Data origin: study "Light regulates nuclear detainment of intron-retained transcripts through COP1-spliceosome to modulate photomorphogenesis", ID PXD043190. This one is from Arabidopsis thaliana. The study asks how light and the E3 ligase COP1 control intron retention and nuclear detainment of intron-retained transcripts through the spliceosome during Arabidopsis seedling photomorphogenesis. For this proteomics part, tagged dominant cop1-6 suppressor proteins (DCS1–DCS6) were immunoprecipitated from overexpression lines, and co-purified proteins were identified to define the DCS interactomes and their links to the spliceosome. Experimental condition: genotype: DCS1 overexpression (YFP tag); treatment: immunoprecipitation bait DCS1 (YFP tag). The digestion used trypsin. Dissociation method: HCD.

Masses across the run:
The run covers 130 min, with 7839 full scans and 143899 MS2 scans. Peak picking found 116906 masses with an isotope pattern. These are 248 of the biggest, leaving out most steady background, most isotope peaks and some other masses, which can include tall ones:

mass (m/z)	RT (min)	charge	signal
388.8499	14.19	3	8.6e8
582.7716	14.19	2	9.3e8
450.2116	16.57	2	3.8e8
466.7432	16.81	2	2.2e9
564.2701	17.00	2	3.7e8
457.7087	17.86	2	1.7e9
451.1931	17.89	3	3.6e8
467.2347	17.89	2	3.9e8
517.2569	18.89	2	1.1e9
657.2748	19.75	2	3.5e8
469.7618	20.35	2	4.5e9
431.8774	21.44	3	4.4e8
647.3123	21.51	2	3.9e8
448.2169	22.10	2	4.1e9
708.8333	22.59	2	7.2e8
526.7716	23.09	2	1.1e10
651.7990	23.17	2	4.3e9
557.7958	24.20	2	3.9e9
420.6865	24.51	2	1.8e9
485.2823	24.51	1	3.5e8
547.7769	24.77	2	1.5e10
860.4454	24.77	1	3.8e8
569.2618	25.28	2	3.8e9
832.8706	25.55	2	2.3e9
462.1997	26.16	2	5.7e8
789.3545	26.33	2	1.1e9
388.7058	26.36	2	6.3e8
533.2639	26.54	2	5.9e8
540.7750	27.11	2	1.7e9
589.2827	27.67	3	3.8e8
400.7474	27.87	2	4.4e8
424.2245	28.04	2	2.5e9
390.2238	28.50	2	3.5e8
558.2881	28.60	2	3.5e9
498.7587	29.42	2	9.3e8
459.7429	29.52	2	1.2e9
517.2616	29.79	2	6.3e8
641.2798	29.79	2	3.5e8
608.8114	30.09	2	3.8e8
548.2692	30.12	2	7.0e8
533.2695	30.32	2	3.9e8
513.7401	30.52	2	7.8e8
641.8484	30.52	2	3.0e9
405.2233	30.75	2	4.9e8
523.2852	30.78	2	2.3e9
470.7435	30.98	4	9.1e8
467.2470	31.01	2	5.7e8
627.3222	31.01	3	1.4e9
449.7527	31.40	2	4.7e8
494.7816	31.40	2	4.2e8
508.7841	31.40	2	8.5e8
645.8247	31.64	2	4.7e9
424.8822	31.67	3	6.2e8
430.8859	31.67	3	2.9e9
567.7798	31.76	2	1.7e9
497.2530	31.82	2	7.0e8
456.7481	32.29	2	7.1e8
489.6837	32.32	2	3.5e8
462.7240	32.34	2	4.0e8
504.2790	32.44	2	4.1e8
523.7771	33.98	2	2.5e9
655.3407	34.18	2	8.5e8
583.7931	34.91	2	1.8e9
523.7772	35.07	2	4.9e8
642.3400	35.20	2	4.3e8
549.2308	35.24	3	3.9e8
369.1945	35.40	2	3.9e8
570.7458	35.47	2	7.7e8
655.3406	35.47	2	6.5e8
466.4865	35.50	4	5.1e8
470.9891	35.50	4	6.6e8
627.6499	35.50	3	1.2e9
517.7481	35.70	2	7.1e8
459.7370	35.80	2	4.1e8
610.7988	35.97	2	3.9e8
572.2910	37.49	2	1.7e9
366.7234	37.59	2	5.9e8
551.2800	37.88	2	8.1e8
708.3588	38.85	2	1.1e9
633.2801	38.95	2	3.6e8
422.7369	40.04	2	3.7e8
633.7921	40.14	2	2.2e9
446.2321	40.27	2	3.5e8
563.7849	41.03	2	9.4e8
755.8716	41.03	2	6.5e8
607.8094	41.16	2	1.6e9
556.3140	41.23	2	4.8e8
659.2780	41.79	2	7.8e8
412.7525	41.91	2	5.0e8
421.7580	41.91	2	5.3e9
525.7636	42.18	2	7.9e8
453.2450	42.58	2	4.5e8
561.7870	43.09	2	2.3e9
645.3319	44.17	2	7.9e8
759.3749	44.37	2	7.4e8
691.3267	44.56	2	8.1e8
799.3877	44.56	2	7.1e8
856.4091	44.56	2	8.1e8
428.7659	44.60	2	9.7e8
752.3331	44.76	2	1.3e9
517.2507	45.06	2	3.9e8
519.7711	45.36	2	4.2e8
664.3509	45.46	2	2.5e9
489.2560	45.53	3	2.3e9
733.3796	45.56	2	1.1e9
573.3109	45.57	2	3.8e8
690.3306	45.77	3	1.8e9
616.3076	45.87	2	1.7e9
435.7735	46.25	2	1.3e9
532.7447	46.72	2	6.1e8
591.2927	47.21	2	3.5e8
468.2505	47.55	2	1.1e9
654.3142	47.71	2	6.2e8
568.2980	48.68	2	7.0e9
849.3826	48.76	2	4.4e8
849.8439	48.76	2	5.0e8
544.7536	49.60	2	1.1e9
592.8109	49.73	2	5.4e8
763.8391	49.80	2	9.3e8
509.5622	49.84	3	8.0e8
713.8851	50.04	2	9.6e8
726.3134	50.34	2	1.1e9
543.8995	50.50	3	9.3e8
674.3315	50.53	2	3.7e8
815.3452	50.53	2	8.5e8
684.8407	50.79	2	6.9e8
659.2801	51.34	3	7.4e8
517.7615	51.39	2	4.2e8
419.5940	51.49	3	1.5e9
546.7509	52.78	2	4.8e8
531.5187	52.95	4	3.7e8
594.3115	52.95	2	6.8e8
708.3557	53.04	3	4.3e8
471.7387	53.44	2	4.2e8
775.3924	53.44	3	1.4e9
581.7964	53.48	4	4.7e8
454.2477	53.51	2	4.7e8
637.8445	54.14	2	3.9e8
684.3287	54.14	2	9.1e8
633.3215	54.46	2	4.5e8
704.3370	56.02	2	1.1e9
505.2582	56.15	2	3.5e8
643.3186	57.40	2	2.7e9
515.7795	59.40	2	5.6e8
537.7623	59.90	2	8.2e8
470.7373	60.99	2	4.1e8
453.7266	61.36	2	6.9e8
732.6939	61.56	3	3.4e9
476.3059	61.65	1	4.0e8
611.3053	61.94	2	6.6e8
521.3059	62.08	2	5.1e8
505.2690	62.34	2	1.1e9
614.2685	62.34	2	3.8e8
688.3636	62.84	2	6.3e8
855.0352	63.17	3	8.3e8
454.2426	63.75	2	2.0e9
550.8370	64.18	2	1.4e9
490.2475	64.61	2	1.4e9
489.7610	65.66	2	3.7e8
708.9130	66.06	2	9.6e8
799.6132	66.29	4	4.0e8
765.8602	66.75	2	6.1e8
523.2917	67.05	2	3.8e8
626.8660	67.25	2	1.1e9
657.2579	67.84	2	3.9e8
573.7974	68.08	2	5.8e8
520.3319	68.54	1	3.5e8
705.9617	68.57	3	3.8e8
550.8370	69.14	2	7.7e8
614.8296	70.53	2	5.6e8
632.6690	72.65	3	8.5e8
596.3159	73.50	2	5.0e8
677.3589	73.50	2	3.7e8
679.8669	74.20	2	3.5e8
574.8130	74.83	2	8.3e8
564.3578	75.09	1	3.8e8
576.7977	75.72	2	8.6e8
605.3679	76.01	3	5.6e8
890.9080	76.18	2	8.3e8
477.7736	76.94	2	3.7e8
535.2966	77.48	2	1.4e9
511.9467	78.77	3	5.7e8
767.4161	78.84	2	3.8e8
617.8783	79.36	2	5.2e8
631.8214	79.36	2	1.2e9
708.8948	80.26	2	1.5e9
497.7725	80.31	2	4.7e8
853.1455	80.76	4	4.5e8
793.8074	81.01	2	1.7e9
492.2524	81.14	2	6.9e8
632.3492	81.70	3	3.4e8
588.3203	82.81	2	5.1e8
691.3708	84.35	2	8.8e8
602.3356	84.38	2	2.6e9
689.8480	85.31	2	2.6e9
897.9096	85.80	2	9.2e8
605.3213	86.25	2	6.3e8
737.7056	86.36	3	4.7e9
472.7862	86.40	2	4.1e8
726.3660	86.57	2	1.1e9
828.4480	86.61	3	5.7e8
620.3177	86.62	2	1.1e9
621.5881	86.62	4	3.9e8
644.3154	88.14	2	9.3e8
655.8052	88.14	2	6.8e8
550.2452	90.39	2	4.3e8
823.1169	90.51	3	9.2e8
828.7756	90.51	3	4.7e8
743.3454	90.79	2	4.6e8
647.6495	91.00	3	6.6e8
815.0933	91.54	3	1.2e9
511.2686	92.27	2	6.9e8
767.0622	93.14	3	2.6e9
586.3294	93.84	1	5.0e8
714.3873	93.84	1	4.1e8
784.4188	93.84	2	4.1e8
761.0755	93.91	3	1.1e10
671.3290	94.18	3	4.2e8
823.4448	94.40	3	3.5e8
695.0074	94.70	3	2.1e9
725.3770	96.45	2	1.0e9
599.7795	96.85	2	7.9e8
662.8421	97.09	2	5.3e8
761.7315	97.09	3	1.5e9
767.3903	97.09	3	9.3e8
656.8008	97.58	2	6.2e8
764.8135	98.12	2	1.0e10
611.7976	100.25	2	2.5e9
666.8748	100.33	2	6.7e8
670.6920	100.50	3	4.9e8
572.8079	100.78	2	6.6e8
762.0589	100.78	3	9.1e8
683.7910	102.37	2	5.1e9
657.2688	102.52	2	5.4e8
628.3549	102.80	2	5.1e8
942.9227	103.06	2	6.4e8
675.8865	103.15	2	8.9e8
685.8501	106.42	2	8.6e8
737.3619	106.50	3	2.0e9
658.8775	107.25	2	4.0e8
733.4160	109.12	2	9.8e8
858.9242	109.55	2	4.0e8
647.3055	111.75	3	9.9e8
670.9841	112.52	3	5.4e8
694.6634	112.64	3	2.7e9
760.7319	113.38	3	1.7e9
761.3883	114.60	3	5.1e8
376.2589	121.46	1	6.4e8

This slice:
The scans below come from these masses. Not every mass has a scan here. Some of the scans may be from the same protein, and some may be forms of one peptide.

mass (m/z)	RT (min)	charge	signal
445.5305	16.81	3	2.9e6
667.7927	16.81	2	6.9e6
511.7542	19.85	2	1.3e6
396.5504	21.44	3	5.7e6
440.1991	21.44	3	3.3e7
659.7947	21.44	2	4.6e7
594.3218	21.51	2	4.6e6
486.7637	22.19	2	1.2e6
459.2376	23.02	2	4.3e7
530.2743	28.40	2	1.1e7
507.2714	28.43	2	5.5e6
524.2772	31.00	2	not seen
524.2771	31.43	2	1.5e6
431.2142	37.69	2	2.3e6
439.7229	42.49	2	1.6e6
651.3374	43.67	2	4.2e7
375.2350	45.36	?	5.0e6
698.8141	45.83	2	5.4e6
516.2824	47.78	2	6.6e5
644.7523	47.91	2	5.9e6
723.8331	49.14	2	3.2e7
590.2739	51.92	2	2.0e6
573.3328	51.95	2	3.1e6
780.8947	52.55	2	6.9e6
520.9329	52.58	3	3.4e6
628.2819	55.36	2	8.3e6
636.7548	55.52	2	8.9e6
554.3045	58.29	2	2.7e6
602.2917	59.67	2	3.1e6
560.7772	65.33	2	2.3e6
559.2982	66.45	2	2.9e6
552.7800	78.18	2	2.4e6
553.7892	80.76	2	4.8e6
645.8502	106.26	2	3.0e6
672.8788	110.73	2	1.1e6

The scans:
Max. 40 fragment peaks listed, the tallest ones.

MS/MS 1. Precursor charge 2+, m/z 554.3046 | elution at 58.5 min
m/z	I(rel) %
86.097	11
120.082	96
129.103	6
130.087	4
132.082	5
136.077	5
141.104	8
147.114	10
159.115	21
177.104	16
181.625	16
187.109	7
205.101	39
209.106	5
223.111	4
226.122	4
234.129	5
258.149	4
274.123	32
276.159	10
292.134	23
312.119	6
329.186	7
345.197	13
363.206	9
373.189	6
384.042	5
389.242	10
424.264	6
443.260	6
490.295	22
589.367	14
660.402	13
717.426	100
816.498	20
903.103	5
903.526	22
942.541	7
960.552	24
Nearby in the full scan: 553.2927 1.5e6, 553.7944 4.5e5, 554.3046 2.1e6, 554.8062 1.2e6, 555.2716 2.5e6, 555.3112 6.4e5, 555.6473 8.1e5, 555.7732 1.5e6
Fragment matches:
86.097 → imm L/I
120.082 → imm F
129.103 → y1-H2O
130.087 → y1-NH3
147.114 → y1
159.115 → int. SV-CO
177.104 → a2
187.109 → int. SV
205.101 → b2
258.149 → y2-H2O
274.123 → b3-H2O
276.159 → y2
292.134 → b3
329.186 → int. GAVT
373.189 → b4-H2O
389.242 → y3
443.260 → y9-H2O++
490.295 → y4
589.367 → y5
660.402 → y6
717.426 → y7
816.498 → y8
903.526 → y9
942.541 → y10-H2O
960.552 → y10
Peptide: FGSVGAVTLEK
Certainty: secure
Alternatives: none

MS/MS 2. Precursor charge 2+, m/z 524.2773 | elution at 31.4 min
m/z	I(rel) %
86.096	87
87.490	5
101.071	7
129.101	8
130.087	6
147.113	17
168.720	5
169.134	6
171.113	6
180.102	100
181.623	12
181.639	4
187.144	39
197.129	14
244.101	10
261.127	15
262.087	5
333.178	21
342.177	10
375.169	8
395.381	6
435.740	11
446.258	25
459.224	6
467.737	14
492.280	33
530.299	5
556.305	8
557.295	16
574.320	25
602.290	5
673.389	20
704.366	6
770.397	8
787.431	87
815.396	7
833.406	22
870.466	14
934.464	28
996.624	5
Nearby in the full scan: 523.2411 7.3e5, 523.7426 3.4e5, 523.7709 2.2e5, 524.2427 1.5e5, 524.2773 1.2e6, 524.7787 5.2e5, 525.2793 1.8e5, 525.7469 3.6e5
Fragment matches:
86.096 → imm L/I
101.071 → imm Q
129.101 → y1-H2O
130.087 → y1-NH3
147.113 → y1
171.113 → int. LG
197.129 → b2-CH4SO
261.127 → b2
262.087 → int. M[Oxidation]N
333.178 → y3
342.177 → int. NVQ
375.169 → b3
435.740 → y8-CH4SO++
446.258 → y4
459.224 → y8-NH3++
467.737 → y8++
492.280 → prec-CH4SO++
556.305 → y5-H2O
557.295 → y5-NH3
574.320 → y5
673.389 → y6
770.397 → y7-NH3
787.431 → y7
870.466 → y8-CH4SO
934.464 → y8
Peptide: IM[Oxidation]NVQLGEK
Certainty: secure
Alternatives: none

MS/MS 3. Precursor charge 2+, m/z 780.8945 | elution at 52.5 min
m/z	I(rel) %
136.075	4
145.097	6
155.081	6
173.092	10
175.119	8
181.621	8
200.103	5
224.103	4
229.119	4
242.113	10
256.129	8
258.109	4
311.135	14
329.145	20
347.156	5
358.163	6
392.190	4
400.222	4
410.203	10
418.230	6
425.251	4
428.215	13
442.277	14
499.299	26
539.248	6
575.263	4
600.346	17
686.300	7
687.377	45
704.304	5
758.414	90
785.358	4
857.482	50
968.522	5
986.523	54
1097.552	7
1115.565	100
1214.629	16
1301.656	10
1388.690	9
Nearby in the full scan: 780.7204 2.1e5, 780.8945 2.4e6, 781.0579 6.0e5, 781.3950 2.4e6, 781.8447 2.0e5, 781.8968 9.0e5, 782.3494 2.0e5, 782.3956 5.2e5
Fragment matches:
145.097 → a2
155.081 → b2-H2O
173.092 → b2
175.119 → y1
229.119 → int. VE
242.113 → b3-H2O
256.129 → int. TGP
329.145 → b4-H2O
347.156 → b4
358.163 → int. VEE
425.251 → y4-NH3
428.215 → b5-H2O
442.277 → y4
499.299 → y5
575.263 → b6
600.346 → y6
686.300 → b7-H2O
687.377 → y7
704.304 → b7
758.414 → y8
785.358 → b8-H2O
857.482 → y9
968.522 → y10-H2O
986.523 → y10
1097.552 → y11-H2O
1115.565 → y11
1214.629 → y12
1301.656 → y13
1388.690 → y14
Peptide: ATSSVEEVASTGPGIR
Certainty: secure
Alternatives: none

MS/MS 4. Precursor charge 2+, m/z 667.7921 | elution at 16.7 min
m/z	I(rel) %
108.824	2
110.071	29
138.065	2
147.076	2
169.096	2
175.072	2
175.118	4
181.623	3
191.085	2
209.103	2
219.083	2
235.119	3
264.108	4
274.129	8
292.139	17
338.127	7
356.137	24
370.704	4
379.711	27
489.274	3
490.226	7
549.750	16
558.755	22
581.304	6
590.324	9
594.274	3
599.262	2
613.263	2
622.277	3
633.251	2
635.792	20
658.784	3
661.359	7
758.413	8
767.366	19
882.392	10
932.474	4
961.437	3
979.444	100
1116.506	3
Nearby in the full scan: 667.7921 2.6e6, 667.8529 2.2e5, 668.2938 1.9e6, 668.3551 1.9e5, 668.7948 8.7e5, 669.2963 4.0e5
Fragment matches:
110.071 → imm H
175.118 → y1
191.085 → a2
209.103 → int. AH
235.119 → int. HP
292.139 → b3-CH4SO
338.127 → b3-H2O
356.137 → b3
490.226 → y9++
549.750 → y10-H2O++
558.755 → y10++
581.304 → y5
594.274 → y11++
633.251 → int. PDGEYA
635.792 → prec-CH4SO++
658.784 → prec-H2O++
767.366 → y7
882.392 → y8
961.437 → y9-H2O
979.444 → y9
1116.506 → y10
Peptide: M[Oxidation]AHPDGEYATAR
Certainty: secure
Alternatives: none

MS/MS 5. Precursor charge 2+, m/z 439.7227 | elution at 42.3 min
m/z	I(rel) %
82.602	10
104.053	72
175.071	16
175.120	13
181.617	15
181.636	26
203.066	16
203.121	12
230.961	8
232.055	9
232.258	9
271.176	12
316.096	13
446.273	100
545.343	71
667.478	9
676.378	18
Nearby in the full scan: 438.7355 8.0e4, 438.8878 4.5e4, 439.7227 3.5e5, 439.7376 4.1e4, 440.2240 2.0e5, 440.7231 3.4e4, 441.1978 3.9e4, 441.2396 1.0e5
Fragment matches:
104.053 → imm M
175.071 → a2
175.120 → y1
203.066 → b2
271.176 → y2-NH3
316.096 → b3-H2O
446.273 → y4
545.343 → y5
676.378 → y6
Peptide: DSMVSALR
Certainty: secure
Alternatives: none

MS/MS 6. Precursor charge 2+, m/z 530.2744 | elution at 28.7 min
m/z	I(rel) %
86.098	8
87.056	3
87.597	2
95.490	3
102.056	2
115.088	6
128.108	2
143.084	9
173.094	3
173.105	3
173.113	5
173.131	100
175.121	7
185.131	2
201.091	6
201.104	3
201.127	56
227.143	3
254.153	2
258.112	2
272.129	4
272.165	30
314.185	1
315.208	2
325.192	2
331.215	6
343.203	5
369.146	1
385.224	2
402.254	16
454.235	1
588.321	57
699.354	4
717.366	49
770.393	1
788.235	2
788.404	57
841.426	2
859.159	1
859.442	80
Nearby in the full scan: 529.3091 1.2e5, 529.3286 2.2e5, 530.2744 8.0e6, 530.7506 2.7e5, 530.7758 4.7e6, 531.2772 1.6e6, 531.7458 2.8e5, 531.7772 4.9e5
Fragment matches:
86.098 → imm L/I
102.056 → imm E
115.088 → int. AA-CO
143.084 → int. AA
173.094 → int. AE-CO
173.131 → a2
175.121 → y1
185.131 → int. LA
201.091 → int. AE
201.127 → b2
254.153 → b3-H2O
258.112 → int. AEG
272.129 → int. AAE
272.165 → b3
314.185 → y3-NH3
315.208 → a4
325.192 → b4-H2O
331.215 → y3
343.203 → b4
385.224 → y4-NH3
402.254 → y4
454.235 → b5-H2O
588.321 → y6
699.354 → y7-H2O
717.366 → y7
770.393 → y8-H2O
788.404 → y8
841.426 → y9-H2O
859.442 → y9
Peptide: SLAAEGEAGVR
Certainty: secure
Alternatives: none

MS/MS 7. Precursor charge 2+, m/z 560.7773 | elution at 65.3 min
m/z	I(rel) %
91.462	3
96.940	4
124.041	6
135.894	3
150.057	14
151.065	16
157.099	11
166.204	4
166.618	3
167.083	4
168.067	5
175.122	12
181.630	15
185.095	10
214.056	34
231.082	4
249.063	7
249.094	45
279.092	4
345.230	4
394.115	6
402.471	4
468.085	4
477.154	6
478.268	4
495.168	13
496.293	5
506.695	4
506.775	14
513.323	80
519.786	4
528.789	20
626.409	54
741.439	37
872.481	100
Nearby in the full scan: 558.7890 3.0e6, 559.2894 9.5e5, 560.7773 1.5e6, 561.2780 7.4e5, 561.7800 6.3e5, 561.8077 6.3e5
Fragment matches:
175.122 → y1
185.095 → b2-CH4SO
231.082 → b2-H2O
249.094 → b2
345.230 → y3
394.115 → int. M[Oxidation]MD
477.154 → b4-H2O
495.168 → b4
496.293 → y5-NH3
513.323 → y5
528.789 → prec-CH4SO++
626.409 → y6
741.439 → y7
872.481 → y8
Peptide: TM[Oxidation]MDLPAGLR
Certainty: secure
Alternatives: none

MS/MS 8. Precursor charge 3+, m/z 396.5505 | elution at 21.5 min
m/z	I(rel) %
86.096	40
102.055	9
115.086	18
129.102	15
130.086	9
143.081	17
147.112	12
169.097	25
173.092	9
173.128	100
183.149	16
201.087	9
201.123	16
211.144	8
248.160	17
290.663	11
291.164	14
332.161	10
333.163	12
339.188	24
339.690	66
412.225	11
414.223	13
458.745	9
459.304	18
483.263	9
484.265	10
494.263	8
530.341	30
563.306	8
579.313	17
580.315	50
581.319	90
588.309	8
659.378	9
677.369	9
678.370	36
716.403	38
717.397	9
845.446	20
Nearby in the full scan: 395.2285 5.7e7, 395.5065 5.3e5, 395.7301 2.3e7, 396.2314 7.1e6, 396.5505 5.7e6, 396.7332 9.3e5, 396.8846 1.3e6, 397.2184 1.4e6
Relative to scan 6, the neutral mass is about 128.10 Da heavier. Shared peaks include scan 6's b2. Moved by the same mass: scan 6's y3 to 459.304 (y4 here), y4 to 530.341 (y5 here), y6 to 716.403 (y7 here), y7 to 845.446 (y8 here).
Fragment matches:
86.096 → imm L/I
102.055 → imm E
129.102 → y1-H2O
130.086 → y1-NH3
147.112 → y1
173.128 → a2
201.123 → b2
414.223 → y8-H2O++
458.745 → y9++
459.304 → y4
494.263 → y10++
530.341 → y5
659.378 → y6
716.403 → y7
845.446 → y8
Peptide: SLAAEGEAGVRK
Certainty: secure
Alternatives: none

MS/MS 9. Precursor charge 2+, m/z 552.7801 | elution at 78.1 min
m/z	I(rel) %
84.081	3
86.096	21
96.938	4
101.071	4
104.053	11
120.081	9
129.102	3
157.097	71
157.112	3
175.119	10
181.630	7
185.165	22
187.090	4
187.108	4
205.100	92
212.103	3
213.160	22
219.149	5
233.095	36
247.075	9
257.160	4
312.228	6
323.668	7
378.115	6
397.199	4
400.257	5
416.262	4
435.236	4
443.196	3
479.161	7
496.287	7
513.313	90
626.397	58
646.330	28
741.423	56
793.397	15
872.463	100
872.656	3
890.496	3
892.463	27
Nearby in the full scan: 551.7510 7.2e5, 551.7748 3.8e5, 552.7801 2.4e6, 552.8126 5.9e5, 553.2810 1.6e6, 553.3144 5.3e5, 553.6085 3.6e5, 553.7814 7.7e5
Compared with scan 7, this peptide measures about 15.99 Da lighter. Recurring here: that scan's y1, y5, y6, y7 and y8. Shifted by that mass: scan 7's b2 to 233.095.
Fragment matches:
86.096 → imm L/I
104.053 → imm M
175.119 → y1
205.100 → a2
233.095 → b2
247.075 → int. MD
257.160 → y5++
378.115 → int. MMD
416.262 → y4
479.161 → b4
496.287 → y5-NH3
513.313 → y5
626.397 → y6
741.423 → y7
872.463 → y8
Peptide: TMMDLPAGLR
Certainty: secure
Alternatives: none

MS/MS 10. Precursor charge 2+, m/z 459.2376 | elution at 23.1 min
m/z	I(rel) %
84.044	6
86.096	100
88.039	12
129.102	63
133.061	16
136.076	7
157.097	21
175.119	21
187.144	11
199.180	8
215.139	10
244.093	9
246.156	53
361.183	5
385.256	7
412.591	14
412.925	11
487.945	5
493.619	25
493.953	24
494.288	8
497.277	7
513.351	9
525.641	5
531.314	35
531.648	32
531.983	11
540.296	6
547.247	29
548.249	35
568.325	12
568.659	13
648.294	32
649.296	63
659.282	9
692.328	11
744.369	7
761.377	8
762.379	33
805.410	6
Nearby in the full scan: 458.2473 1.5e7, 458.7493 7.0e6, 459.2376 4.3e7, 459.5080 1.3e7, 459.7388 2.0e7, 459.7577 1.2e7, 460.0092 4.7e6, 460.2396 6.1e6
Fragment matches:
84.044 → imm E-H2O
86.096 → imm L/I
88.039 → imm D
129.102 → a2
157.097 → b2
175.119 → y1
187.144 → int. LT-CO
215.139 → int. LT
246.156 → y2
361.183 → y3
547.247 → y5
648.294 → y6
761.377 → y7
Peptide: GVLTGEDAR
Certainty: secure
Alternatives: none

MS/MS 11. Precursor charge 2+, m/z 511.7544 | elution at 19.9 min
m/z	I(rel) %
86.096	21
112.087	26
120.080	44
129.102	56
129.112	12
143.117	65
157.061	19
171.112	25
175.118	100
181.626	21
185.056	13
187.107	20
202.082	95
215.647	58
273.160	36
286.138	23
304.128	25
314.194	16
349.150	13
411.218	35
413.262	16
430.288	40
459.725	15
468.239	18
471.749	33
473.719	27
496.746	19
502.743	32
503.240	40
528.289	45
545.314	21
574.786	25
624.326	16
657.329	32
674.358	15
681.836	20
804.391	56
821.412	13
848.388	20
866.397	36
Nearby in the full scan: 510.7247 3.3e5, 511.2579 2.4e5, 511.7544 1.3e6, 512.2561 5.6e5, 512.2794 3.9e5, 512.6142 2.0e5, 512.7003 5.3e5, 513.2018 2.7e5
Fragment matches:
112.087 → imm R-NH3
120.080 → imm F
129.112 → imm R
175.118 → y1
185.056 → b2-NH3
202.082 → b2
273.160 → y4++
314.194 → y2-NH3
349.150 → b3
411.218 → y6++
413.262 → y3-NH3
430.288 → y3
459.725 → y7-NH3++
468.239 → y7++
502.743 → prec-H2O++
503.240 → prec-NH3++
528.289 → y4-NH3
545.314 → y4
657.329 → y5-NH3
674.358 → y5
804.391 → y6-NH3
848.388 → b7
Peptide: SNFEDVRR
Certainty: secure
Alternatives: none

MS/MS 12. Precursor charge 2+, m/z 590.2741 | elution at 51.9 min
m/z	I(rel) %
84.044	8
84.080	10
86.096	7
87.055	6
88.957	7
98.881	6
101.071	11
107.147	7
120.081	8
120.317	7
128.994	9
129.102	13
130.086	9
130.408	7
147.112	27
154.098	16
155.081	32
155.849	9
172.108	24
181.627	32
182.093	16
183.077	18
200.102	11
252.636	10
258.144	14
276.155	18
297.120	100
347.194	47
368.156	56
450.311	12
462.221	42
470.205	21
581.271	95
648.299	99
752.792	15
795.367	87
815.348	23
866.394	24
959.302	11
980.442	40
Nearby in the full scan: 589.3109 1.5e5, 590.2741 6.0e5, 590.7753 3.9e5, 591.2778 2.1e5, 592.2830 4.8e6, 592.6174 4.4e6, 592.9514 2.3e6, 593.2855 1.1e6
Fragment matches:
84.044 → imm E-H2O
84.080 → imm K-NH3
87.055 → imm N
101.071 → a1
120.081 → imm F
129.102 → y1-H2O
130.086 → y1-NH3
147.112 → y1
172.108 → a2
182.093 → b2-H2O
183.077 → b2-NH3
200.102 → b2
258.144 → y2-H2O
276.155 → y2
297.120 → b3-NH3
347.194 → y3
368.156 → b4-NH3
462.221 → y4
581.271 → prec-H2O++
648.299 → y5
795.367 → y6
815.348 → b7-H2O
866.394 → y7
980.442 → y8
Peptide: QANAFWDAEK
Certainty: secure
Alternatives: none

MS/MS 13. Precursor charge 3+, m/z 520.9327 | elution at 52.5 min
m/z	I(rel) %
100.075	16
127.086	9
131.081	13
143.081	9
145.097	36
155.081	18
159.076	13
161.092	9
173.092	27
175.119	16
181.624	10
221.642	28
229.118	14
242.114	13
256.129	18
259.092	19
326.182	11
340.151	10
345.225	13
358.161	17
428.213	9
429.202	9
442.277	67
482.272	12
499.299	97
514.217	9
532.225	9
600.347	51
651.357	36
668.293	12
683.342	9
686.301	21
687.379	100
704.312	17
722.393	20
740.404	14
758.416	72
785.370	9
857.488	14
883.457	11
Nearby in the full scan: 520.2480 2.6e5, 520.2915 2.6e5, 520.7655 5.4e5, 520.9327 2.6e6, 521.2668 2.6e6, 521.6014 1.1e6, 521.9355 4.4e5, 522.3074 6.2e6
The same neutral mass as scan 3, in a different charge state and at about the same time. Shared peaks include scan 3's b7, y1, y4, y5, y6, y7, y8 and y9.
Fragment matches:
131.081 → int. AS-CO
145.097 → a2
155.081 → b2-H2O
159.076 → int. AS
173.092 → b2
175.119 → y1
221.642 → y4++
229.118 → int. VE
242.114 → b3-H2O
256.129 → int. TGP
259.092 → int. EE
340.151 → int. VEE-H2O
345.225 → y3
358.161 → int. VEE
428.213 → b5-H2O
442.277 → y4
482.272 → y5-NH3
499.299 → y5
600.347 → y6
686.301 → b7-H2O
687.379 → y7
704.312 → b7
740.404 → y8-H2O
758.416 → y8
785.370 → b8-H2O
857.488 → y9
Peptide: ATSSVEEVASTGPGIR
Certainty: secure
Alternatives: none

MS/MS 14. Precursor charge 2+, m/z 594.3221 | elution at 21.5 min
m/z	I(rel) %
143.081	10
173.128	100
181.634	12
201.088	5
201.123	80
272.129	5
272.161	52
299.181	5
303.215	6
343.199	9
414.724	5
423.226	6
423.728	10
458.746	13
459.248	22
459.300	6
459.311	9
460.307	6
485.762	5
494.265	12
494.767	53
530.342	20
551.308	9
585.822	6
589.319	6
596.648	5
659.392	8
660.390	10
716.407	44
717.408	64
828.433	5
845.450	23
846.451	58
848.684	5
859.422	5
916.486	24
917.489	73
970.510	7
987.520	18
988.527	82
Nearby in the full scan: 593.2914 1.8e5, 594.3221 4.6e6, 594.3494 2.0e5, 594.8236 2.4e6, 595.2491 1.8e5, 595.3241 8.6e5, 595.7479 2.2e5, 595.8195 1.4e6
The same neutral mass as scan 8, at another charge and at about the same time. Recurring here: that scan's b2, y4, y5, y6, y7, y8, y9++ and y10++.
Fragment matches:
143.081 → int. AA
173.128 → a2
201.088 → int. AE
201.123 → b2
272.161 → b3
303.215 → y2
343.199 → b4
423.226 → y8++
458.746 → y9++
459.300 → y4
494.265 → y10++
530.342 → y5
659.392 → y6
716.407 → y7
845.450 → y8
916.486 → y9
987.520 → y10
Peptide: SLAAEGEAGVRK
Certainty: secure
Alternatives: none

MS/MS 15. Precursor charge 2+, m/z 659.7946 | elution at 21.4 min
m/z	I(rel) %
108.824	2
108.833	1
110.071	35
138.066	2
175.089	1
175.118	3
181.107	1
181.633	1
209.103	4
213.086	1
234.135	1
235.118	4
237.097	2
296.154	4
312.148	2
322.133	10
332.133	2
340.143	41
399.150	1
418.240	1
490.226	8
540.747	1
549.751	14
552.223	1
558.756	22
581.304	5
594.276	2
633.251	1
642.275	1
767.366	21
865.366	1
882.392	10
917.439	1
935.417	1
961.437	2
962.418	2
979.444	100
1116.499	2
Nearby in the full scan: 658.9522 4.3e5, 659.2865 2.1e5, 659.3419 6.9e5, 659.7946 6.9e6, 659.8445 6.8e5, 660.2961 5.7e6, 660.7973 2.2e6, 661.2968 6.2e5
Against scan 4, the neutral mass is about 16.00 Da lighter. The peaks in common include scan 4's y5, y7, y8, y9, y9++, y10, y10++ and y11++. Shifted by that mass: that scan's b3 to 340.143.
Fragment matches:
110.071 → imm H
175.089 → a2
175.118 → y1
181.107 → int. AH-CO
209.103 → int. AH
213.086 → int. PD
235.118 → int. HP
312.148 → a3
322.133 → b3-H2O
340.143 → b3
399.150 → int. PDGE
418.240 → y4
490.226 → y9++
549.751 → y10-H2O++
552.223 → b5
558.756 → y10++
581.304 → y5
594.276 → y11++
633.251 → int. PDGEYA
767.366 → y7
865.366 → y8-NH3
882.392 → y8
961.437 → y9-H2O
962.418 → y9-NH3
979.444 → y9
1116.499 → y10
Peptide: MAHPDGEYATAR
Certainty: secure
Alternatives: none

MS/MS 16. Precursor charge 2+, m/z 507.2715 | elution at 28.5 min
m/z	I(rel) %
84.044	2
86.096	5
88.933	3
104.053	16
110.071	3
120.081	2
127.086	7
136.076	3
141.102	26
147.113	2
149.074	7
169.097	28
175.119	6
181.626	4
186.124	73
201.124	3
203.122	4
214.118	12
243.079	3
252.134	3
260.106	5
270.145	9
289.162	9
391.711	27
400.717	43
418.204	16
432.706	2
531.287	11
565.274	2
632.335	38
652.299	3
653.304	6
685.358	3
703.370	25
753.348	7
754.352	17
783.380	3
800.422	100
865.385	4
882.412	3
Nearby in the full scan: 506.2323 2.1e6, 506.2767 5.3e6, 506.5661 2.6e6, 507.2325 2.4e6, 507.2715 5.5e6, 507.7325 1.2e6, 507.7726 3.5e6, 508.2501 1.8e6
Fragment matches:
84.044 → imm E-H2O
86.096 → imm L/I
141.102 → int. PA-CO
169.097 → int. PA
175.119 → y1
186.124 → a2
214.118 → b2
252.134 → int. PAT-H2O
270.145 → int. PAT
289.162 → y3
391.711 → y8-H2O++
400.717 → y8++
418.204 → y4
531.287 → y5
632.335 → y6
685.358 → y7-H2O
703.370 → y7
800.422 → y8
Peptide: NVPATIEGGR
Certainty: secure
Alternatives: none

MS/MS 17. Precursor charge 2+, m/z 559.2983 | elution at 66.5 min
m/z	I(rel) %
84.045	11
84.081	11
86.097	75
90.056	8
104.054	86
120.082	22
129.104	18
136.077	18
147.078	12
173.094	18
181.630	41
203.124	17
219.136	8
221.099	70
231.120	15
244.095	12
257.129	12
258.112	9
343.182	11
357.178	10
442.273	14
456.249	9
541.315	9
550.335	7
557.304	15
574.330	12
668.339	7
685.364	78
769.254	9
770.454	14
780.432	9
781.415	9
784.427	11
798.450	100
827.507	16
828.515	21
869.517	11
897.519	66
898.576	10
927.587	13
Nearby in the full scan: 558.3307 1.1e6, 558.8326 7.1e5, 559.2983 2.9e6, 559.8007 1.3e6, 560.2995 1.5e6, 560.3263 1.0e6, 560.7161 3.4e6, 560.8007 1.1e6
Fragment matches:
84.045 → imm E-H2O
84.081 → imm K-NH3
86.097 → imm L/I
90.056 → y1
104.054 → imm M
203.124 → int. VM-CO
221.099 → y2
231.120 → int. VM
244.095 → int. DQ
343.182 → b6++
442.273 → b4
557.304 → b5
668.339 → b6-NH3
685.364 → b6
770.454 → a7
780.432 → b7-H2O
781.415 → b7-NH3
798.450 → b7
869.517 → a8
897.519 → b8
Peptide: KEAIDQIVMA
Certainty: secure
Alternatives: none

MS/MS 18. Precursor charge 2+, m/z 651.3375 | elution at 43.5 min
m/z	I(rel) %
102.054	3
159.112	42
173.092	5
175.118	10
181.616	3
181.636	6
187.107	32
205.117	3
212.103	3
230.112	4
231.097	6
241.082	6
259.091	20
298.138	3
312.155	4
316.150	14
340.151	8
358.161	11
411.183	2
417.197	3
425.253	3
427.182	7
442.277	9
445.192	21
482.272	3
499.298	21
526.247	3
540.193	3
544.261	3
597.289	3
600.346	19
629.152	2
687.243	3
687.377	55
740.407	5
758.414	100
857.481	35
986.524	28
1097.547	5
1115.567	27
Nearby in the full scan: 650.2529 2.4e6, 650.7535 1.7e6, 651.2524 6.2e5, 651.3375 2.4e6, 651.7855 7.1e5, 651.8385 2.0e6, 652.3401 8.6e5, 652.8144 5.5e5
Against scan 3, the neutral mass is about 259.11 Da lighter. Shared peaks include that scan's y4, y5, y6, y7, y8, y9, y10 and y11. Shifted by that mass: that scan's b6 to 316.150 (b3 here), b7 to 445.192 (b4 here).
Fragment matches:
102.054 → imm E
159.112 → a2
175.118 → y1
187.107 → b2
212.103 → int. GPG
231.097 → int. EE-CO
241.082 → int. EE-H2O
259.091 → int. EE
298.138 → b3-H2O
316.150 → b3
340.151 → int. VEE-H2O
358.161 → int. VEE
417.197 → a4
425.253 → y4-NH3
427.182 → b4-H2O
442.277 → y4
445.192 → b4
482.272 → y5-NH3
499.298 → y5
526.247 → b5-H2O
544.261 → b5
597.289 → b6-H2O
600.346 → y6
687.377 → y7
740.407 → y8-H2O
758.414 → y8
857.481 → y9
986.524 → y10
1097.547 → y11-H2O
1115.567 → y11
Peptide: SVEEVASTGPGIR
Certainty: secure
Alternatives: none

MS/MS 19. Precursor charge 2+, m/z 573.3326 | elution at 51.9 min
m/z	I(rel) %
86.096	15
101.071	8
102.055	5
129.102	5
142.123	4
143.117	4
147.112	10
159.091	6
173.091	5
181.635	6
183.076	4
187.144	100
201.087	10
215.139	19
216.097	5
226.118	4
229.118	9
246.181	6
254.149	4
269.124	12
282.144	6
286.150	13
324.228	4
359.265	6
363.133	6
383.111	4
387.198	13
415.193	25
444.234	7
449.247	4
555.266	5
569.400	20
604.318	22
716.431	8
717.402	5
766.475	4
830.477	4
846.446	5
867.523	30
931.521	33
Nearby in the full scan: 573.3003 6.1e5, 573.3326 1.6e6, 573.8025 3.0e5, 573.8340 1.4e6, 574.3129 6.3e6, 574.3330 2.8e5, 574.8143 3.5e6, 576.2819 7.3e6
Fragment matches:
86.096 → imm L/I
129.102 → y1-H2O
147.112 → y1
187.144 → a2
215.139 → b2
216.097 → int. TN
246.181 → y2
324.228 → int. PIL
359.265 → y3
363.133 → int. TNM[Oxidation]
569.400 → y5
716.431 → y6
766.475 → y7-CH4SO
830.477 → y7
867.523 → y8-CH4SO
931.521 → y8
Peptide: TITNM[Oxidation]PILVK
Certainty: secure
Alternatives: none

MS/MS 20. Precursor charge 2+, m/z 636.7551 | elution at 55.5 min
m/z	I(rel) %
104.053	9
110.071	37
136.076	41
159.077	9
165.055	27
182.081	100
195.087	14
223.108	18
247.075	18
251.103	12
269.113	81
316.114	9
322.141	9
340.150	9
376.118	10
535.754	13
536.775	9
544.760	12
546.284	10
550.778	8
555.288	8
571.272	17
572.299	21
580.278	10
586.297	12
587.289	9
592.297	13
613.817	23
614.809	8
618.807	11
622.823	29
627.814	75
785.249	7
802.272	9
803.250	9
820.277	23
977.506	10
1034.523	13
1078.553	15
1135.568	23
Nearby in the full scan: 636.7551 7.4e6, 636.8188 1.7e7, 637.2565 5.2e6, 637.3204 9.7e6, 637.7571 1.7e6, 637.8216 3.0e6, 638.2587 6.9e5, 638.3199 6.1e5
Fragment matches:
104.053 → imm M
136.076 → imm Y
159.077 → int. AS
182.081 → y1
247.075 → b2
251.103 → y2-H2O
269.113 → y2
316.114 → int. DEA
322.141 → y3-H2O
340.150 → y3
376.118 → b3
802.272 → b8-H2O
803.250 → b8-NH3
820.277 → b8
Peptide: MDEANDSGLASY
Certainty: secure
Alternatives: none

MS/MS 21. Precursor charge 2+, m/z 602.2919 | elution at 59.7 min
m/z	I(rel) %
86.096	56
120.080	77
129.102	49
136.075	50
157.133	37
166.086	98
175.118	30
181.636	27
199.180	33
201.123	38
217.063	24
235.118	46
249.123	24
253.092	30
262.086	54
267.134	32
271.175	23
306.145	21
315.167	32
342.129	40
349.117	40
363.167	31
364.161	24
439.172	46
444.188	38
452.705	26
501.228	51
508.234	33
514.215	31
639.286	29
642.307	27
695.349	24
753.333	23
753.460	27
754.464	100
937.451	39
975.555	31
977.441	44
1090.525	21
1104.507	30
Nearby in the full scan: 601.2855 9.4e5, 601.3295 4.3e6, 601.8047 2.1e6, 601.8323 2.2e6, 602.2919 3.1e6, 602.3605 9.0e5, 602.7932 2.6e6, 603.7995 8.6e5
Fragment matches:
86.096 → imm L/I
120.080 → imm F
157.133 → a2
166.086 → y1
249.123 → y2-H2O
267.134 → y2
306.145 → y3-H2O
363.167 → y4-H2O
364.161 → int. PHE
452.705 → y8-H2O++
501.228 → y9-H2O++
639.286 → y6-NH3
695.349 → b6
937.451 → b9
Peptide: LAPHEFQGGTF
Certainty: favoured
Alternatives: none

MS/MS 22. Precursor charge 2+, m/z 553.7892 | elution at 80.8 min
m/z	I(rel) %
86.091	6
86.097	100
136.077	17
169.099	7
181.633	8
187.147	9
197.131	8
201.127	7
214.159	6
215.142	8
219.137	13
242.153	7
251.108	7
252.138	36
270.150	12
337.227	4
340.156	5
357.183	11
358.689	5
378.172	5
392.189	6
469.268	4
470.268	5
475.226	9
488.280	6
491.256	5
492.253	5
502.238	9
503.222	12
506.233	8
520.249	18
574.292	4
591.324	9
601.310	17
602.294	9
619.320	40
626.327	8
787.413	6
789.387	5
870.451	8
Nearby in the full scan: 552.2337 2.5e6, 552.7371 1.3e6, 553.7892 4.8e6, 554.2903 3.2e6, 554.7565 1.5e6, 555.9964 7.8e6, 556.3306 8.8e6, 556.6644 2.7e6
Fragment matches:
86.097 → imm L/I
136.077 → imm Y
169.099 → int. PA
187.147 → int. TI-CO
197.131 → int. VP
201.127 → y2-H2O
214.159 → a2
215.142 → int. TI
219.137 → y2
242.153 → b2
252.138 → int. PAT-H2O
270.150 → int. PAT
340.156 → b3-NH3
357.183 → b3
378.172 → int. DYV
392.189 → int. LDY
470.268 → y5-H2O
475.226 → int. DYVP
488.280 → y5
491.256 → int. LDYV
492.253 → a4
502.238 → b4-H2O
503.222 → b4-NH3
520.249 → b4
591.324 → a5
601.310 → b5-H2O
602.294 → b5-NH3
619.320 → b5
787.413 → b7
870.451 → b8-H2O
Peptide: QLDYVPATIS
Certainty: secure
Alternatives: none

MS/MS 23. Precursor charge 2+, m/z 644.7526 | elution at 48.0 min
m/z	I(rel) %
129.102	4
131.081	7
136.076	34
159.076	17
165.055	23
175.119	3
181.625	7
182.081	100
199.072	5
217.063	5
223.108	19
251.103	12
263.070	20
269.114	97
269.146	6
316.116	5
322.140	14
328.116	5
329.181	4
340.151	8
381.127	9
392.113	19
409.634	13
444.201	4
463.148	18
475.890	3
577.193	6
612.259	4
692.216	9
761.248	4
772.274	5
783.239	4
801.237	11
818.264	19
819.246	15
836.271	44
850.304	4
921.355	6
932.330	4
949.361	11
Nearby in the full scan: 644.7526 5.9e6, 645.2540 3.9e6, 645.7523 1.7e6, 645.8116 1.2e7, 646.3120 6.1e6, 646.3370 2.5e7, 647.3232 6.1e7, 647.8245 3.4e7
Relative to scan 20, this peptide measures about 16.00 Da heavier. Shared peaks include that scan's y1, y2 and y3. Moved by the same mass: that scan's b2 to 263.070, b3 to 392.113, b8 to 836.271.
Fragment matches:
131.081 → int. AS-CO
136.076 → imm Y
159.076 → int. AS
182.081 → y1
199.072 → b2-CH4SO
251.103 → y2-H2O
263.070 → b2
269.114 → y2
316.116 → int. DEA
322.140 → y3-H2O
328.116 → b3-CH4SO
329.181 → int. SGLA
340.151 → y3
392.113 → b3
463.148 → b4
577.193 → b5
692.216 → b6
761.248 → b7-H2O
772.274 → b8-CH4SO
818.264 → b8-H2O
819.246 → b8-NH3
836.271 → b8
932.330 → b9-NH3
949.361 → b9
Peptide: M[Oxidation]DEANDSGLASY
Certainty: secure
Alternatives: none

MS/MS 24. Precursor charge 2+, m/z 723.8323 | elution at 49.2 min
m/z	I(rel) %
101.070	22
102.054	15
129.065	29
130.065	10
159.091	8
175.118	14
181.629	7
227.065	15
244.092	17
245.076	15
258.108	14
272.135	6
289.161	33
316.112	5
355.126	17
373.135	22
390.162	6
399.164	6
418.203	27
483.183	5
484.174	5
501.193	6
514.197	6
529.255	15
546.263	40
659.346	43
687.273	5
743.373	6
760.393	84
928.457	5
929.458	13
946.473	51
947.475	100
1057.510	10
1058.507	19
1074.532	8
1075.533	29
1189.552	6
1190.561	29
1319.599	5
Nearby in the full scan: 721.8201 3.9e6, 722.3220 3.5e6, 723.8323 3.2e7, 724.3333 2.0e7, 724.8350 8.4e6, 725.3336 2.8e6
Fragment matches:
101.070 → a2
102.054 → imm E
129.065 → b2
159.091 → imm W
175.118 → y1
227.065 → int. ED-H2O
244.092 → int. DQ
245.076 → int. ED
258.108 → b3
272.135 → y2-NH3
289.161 → y2
316.112 → int. AED
355.126 → b4-H2O
373.135 → b4
418.203 → y3
483.183 → b5-H2O
501.193 → b5
529.255 → y8-NH3++
546.263 → y4
659.346 → y5
687.273 → b6
743.373 → y6-NH3
760.393 → y6
928.457 → y7-H2O
946.473 → y7
1057.510 → y8-NH3
1074.532 → y8
1189.552 → y9
Peptide: GAEDQWTLQENR
Certainty: secure
Alternatives: none

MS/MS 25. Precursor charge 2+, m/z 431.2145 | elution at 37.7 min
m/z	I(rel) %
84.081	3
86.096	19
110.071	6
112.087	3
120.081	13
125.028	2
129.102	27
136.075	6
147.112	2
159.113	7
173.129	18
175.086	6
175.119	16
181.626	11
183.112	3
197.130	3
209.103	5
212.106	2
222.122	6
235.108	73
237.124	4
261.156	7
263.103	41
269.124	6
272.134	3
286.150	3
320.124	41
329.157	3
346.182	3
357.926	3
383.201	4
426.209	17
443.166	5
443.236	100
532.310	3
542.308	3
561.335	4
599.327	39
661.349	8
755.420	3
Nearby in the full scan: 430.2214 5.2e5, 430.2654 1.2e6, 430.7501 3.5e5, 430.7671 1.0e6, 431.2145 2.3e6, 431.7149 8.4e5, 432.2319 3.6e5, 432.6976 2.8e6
Fragment matches:
112.087 → imm R-NH3
120.081 → imm F
175.119 → y1
197.130 → int. VP
222.122 → y4++
235.108 → a2
263.103 → b2
269.124 → int. PGN
272.134 → y2-NH3
320.124 → b3
329.157 → y3-NH3
346.182 → y3
426.209 → y4-NH3
443.236 → y4
542.308 → y5
599.327 → y6
Peptide: DFGVPGNR
Certainty: secure
Alternatives: none

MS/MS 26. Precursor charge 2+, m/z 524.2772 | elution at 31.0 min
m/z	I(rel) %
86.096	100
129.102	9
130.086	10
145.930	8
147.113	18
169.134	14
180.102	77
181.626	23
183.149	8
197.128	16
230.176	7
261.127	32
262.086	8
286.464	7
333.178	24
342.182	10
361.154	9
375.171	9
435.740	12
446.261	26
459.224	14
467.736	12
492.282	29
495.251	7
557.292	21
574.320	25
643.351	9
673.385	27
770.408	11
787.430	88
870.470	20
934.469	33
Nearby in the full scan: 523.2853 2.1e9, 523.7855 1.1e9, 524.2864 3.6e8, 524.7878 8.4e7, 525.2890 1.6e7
The same precursor as scan 2 and at about the same time. Shared peaks include scan 2's y1, y3, y4, y5, y6, y7, y8 and y8++.
Fragment matches:
86.096 → imm L/I
129.102 → y1-H2O
130.086 → y1-NH3
147.113 → y1
197.128 → b2-CH4SO
261.127 → b2
262.086 → int. M[Oxidation]N
333.178 → y3
361.154 → int. M[Oxidation]NV
375.171 → b3
435.740 → y8-CH4SO++
446.261 → y4
459.224 → y8-NH3++
467.736 → y8++
492.282 → prec-CH4SO++
557.292 → y5-NH3
574.320 → y5
673.385 → y6
770.408 → y7-NH3
787.430 → y7
870.470 → y8-CH4SO
934.469 → y8
Peptide: IM[Oxidation]NVQLGEK
Certainty: secure
Alternatives: none

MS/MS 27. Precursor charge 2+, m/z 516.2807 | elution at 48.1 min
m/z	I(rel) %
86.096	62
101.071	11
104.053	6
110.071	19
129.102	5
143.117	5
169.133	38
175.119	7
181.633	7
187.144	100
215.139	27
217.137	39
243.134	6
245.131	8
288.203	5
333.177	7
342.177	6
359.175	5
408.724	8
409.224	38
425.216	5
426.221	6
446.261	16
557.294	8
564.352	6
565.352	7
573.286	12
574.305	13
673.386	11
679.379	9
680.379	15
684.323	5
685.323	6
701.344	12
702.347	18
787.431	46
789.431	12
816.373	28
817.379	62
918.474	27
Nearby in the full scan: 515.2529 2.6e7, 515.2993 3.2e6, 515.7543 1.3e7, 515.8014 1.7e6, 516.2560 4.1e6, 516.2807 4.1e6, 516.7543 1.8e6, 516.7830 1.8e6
Relative to scan 26, this peptide measures about 15.99 Da lighter. Recurring here: that scan's y3, y4, y6 and y7. Shifted by that mass: scan 26's b2 to 245.131, b3 to 359.175, y8 to 918.474.
Fragment matches:
86.096 → imm L/I
101.071 → imm Q
104.053 → imm M
129.102 → y1-H2O
217.137 → a2
245.131 → b2
333.177 → y3
342.177 → int. NVQ
359.175 → b3
446.261 → y4
557.294 → y5-NH3
673.386 → y6
787.431 → y7
918.474 → y8
Peptide: IMNVQLGEK
Certainty: secure
Alternatives: none

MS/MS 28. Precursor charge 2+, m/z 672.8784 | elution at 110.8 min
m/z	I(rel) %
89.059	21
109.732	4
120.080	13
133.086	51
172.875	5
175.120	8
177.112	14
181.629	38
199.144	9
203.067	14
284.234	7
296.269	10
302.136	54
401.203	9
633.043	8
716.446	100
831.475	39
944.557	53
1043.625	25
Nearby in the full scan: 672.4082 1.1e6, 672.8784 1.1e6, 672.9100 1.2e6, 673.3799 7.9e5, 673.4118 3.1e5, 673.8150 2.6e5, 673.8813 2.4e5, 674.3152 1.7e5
Fragment matches:
120.080 → imm F
175.120 → y1
199.144 → int. VV
203.067 → b2
302.136 → b3
401.203 → b4
716.446 → y6
831.475 → y7
944.557 → y8
1043.625 → y9
Peptide: SDVVLDPLLAFR
Certainty: secure
Alternatives: none

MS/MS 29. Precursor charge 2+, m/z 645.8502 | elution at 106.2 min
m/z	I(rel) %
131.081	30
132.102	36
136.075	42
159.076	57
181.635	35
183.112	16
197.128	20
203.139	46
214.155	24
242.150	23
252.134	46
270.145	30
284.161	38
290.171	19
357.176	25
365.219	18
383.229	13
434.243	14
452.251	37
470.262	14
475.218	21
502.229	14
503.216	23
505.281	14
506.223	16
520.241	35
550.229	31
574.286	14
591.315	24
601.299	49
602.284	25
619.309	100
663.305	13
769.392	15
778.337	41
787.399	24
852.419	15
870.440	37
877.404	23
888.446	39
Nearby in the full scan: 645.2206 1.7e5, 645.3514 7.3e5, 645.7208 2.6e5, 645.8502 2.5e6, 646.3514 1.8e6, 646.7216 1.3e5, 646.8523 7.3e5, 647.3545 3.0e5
Against scan 22, this peptide measures about 184.12 Da heavier. Recurring here: scan 22's b2, b3, b4, b5 and b7.
Fragment matches:
131.081 → int. SA-CO
132.102 → y1
136.075 → imm Y
159.076 → int. SA
197.128 → int. VP
203.139 → y2
214.155 → a2
242.150 → b2
252.134 → int. PAT-H2O
270.145 → int. PAT
290.171 → y3
357.176 → b3
383.229 → int. PATI
470.262 → int. PATIS
475.218 → int. DYVP
502.229 → b4-H2O
503.216 → b4-NH3
520.241 → b4
591.315 → a5
601.299 → b5-H2O
602.284 → b5-NH3
619.309 → b5
769.392 → b7-H2O
787.399 → b7
870.440 → b8-H2O
888.446 → b8
Peptide: QLDYVPATISAL
Certainty: secure
Alternatives: none

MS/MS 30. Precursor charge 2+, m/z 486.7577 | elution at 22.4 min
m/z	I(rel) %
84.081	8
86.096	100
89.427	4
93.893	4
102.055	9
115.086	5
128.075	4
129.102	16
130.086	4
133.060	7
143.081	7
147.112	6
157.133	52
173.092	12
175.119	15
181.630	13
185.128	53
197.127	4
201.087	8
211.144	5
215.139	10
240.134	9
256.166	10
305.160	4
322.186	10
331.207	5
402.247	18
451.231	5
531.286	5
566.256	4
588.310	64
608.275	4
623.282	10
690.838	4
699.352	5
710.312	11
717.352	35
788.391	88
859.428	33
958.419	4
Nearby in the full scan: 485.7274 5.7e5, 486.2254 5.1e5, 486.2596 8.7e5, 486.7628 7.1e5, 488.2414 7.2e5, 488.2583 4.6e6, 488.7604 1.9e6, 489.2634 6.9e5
Relative to scan 6, the neutral mass is about 87.03 Da lighter. Shared peaks include scan 6's y1, y3, y4, y6, y7, y8 and y9. Moved by the same mass: scan 6's b3 to 185.128 (b2 here), b4 to 256.166 (b3 here).
Fragment matches:
86.096 → imm L/I
102.055 → imm E
115.086 → int. AA-CO
143.081 → int. AA
157.133 → a2
173.092 → int. AE-CO
175.119 → y1
185.128 → b2
201.087 → int. AE
256.166 → b3
331.207 → y3
402.247 → y4
531.286 → y5
588.310 → y6
717.352 → y7
788.391 → y8
859.428 → y9
Peptide: LAAEGEAGVR
Certainty: secure
Alternatives: none

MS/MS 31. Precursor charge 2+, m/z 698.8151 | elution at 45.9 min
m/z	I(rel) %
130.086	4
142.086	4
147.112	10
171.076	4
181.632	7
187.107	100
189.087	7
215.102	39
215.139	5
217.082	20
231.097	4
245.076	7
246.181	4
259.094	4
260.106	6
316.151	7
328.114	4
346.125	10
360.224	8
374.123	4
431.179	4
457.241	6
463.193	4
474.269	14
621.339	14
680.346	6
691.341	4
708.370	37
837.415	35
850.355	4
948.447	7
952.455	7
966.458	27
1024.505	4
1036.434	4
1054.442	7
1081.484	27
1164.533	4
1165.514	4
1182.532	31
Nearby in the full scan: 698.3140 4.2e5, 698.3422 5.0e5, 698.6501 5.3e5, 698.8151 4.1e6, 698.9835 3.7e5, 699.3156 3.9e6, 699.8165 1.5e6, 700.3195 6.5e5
Fragment matches:
130.086 → y1-NH3
147.112 → y1
187.107 → a2
189.087 → int. TD-CO
215.102 → b2
217.082 → int. TD
231.097 → int. EE-CO
245.076 → int. DE
246.181 → y2
259.094 → int. EE
316.151 → b3
328.114 → int. TDE-H2O
346.125 → int. TDE
360.224 → y3
374.123 → int. DEE
431.179 → b4
457.241 → y4-NH3
463.193 → int. SFNN
474.269 → y4
621.339 → y5
691.341 → y6-NH3
708.370 → y6
837.415 → y7
948.447 → y8-H2O
966.458 → y8
1081.484 → y9
1164.533 → y10-H2O
1165.514 → y10-NH3
1182.532 → y10
Peptide: DVTDEESFNNVK
Certainty: secure
Alternatives: none

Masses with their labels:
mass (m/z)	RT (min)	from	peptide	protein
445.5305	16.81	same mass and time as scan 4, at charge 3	M[Oxidation]AHPDGEYATAR	GLO1 (or a close relative)
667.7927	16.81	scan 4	M[Oxidation]AHPDGEYATAR	GLO1 (or a close relative)
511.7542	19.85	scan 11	SNFEDVRR	LTA3
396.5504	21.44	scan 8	SLAAEGEAGVRK	GLO1
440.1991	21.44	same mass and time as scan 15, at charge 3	MAHPDGEYATAR	GLO1 (or a close relative)
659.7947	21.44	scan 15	MAHPDGEYATAR	GLO1 (or a close relative)
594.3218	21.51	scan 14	SLAAEGEAGVRK	GLO1
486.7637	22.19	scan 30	LAAEGEAGVR	GLO1
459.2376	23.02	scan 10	GVLTGEDAR	GLO1 (or a close relative)
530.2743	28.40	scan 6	SLAAEGEAGVR	GLO1
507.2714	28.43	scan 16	NVPATIEGGR	LTA3
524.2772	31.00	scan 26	IM[Oxidation]NVQLGEK	Protein RETICULATA-RELATED 1, chloroplastic (A0A654G4D5)
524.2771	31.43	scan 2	IM[Oxidation]NVQLGEK	Protein RETICULATA-RELATED 1, chloroplastic (A0A654G4D5)
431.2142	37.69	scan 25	DFGVPGNR	SS1
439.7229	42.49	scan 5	DSMVSALR	SS1
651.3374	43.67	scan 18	SVEEVASTGPGIR	GLO1 (or a close relative)
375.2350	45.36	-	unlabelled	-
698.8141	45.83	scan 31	DVTDEESFNNVK	RABD2A
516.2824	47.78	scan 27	IMNVQLGEK	Protein RETICULATA-RELATED 1, chloroplastic (A0A654G4D5)
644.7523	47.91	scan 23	M[Oxidation]DEANDSGLASY	GLO1 (or a close relative)
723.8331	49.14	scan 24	GAEDQWTLQENR	GLO1 (or a close relative)
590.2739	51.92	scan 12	QANAFWDAEK	LTA3
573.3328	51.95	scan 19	TITNM[Oxidation]PILVK	a variant or close relative of GLO1
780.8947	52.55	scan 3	ATSSVEEVASTGPGIR	GLO1 (or a close relative)
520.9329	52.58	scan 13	ATSSVEEVASTGPGIR	GLO1 (or a close relative)
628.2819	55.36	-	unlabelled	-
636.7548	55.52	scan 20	MDEANDSGLASY	GLO1 (or a close relative)
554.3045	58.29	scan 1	FGSVGAVTLEK	Protein RETICULATA-RELATED 1, chloroplastic (A0A654G4D5)
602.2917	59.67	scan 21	LAPHEFQGGTF (uncertain)	LTA3, if the peptide is right
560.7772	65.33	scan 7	TM[Oxidation]MDLPAGLR	Protein RETICULATA-RELATED 1, chloroplastic (A0A654G4D5)
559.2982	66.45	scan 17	KEAIDQIVMA	SS1
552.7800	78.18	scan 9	TMMDLPAGLR	Protein RETICULATA-RELATED 1, chloroplastic (A0A654G4D5)
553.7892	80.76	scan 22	QLDYVPATIS	GLO1 (or a close relative)
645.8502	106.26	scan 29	QLDYVPATISAL	GLO1 (or a close relative)
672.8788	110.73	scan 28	SDVVLDPLLAFR	LTA3

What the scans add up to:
- Scans 1, 2, 7, 9, 26 and 27: 3 peptides of Protein RETICULATA-RELATED 1, chloroplastic (AN1_LOCUS23219, A0A654G4D5). These scans cover residues 90-100, 187-196 and 431-439 of its 521 residues.
- Scans 3, 4, 6, 8, 10, 13, 14, 15, 18, 19, 20, 22, 23, 24, 29 and 30: 12 peptides of Glycolate oxidase 1 (GLO1, Q9LRR9) or of its close relatives.
- Scans 5, 17 and 25: 3 peptides of Starch synthase 1, chloroplastic/amyloplastic (SS1, Q9FNF2). These scans cover residues 105-122 and 596-603 of its 652 residues.
- Scans 11, 12, 16 and 28: 4 peptides of Dihydrolipoyllysine-residue acetyltransferase component 1 of pyruvate dehydrogenase complex, mitochondrial (LTA3, Q0WQF7). These scans cover residues 169-178, 437-448, 478-487 and 627-634 of its 637 residues. Scan 21 may belong here too.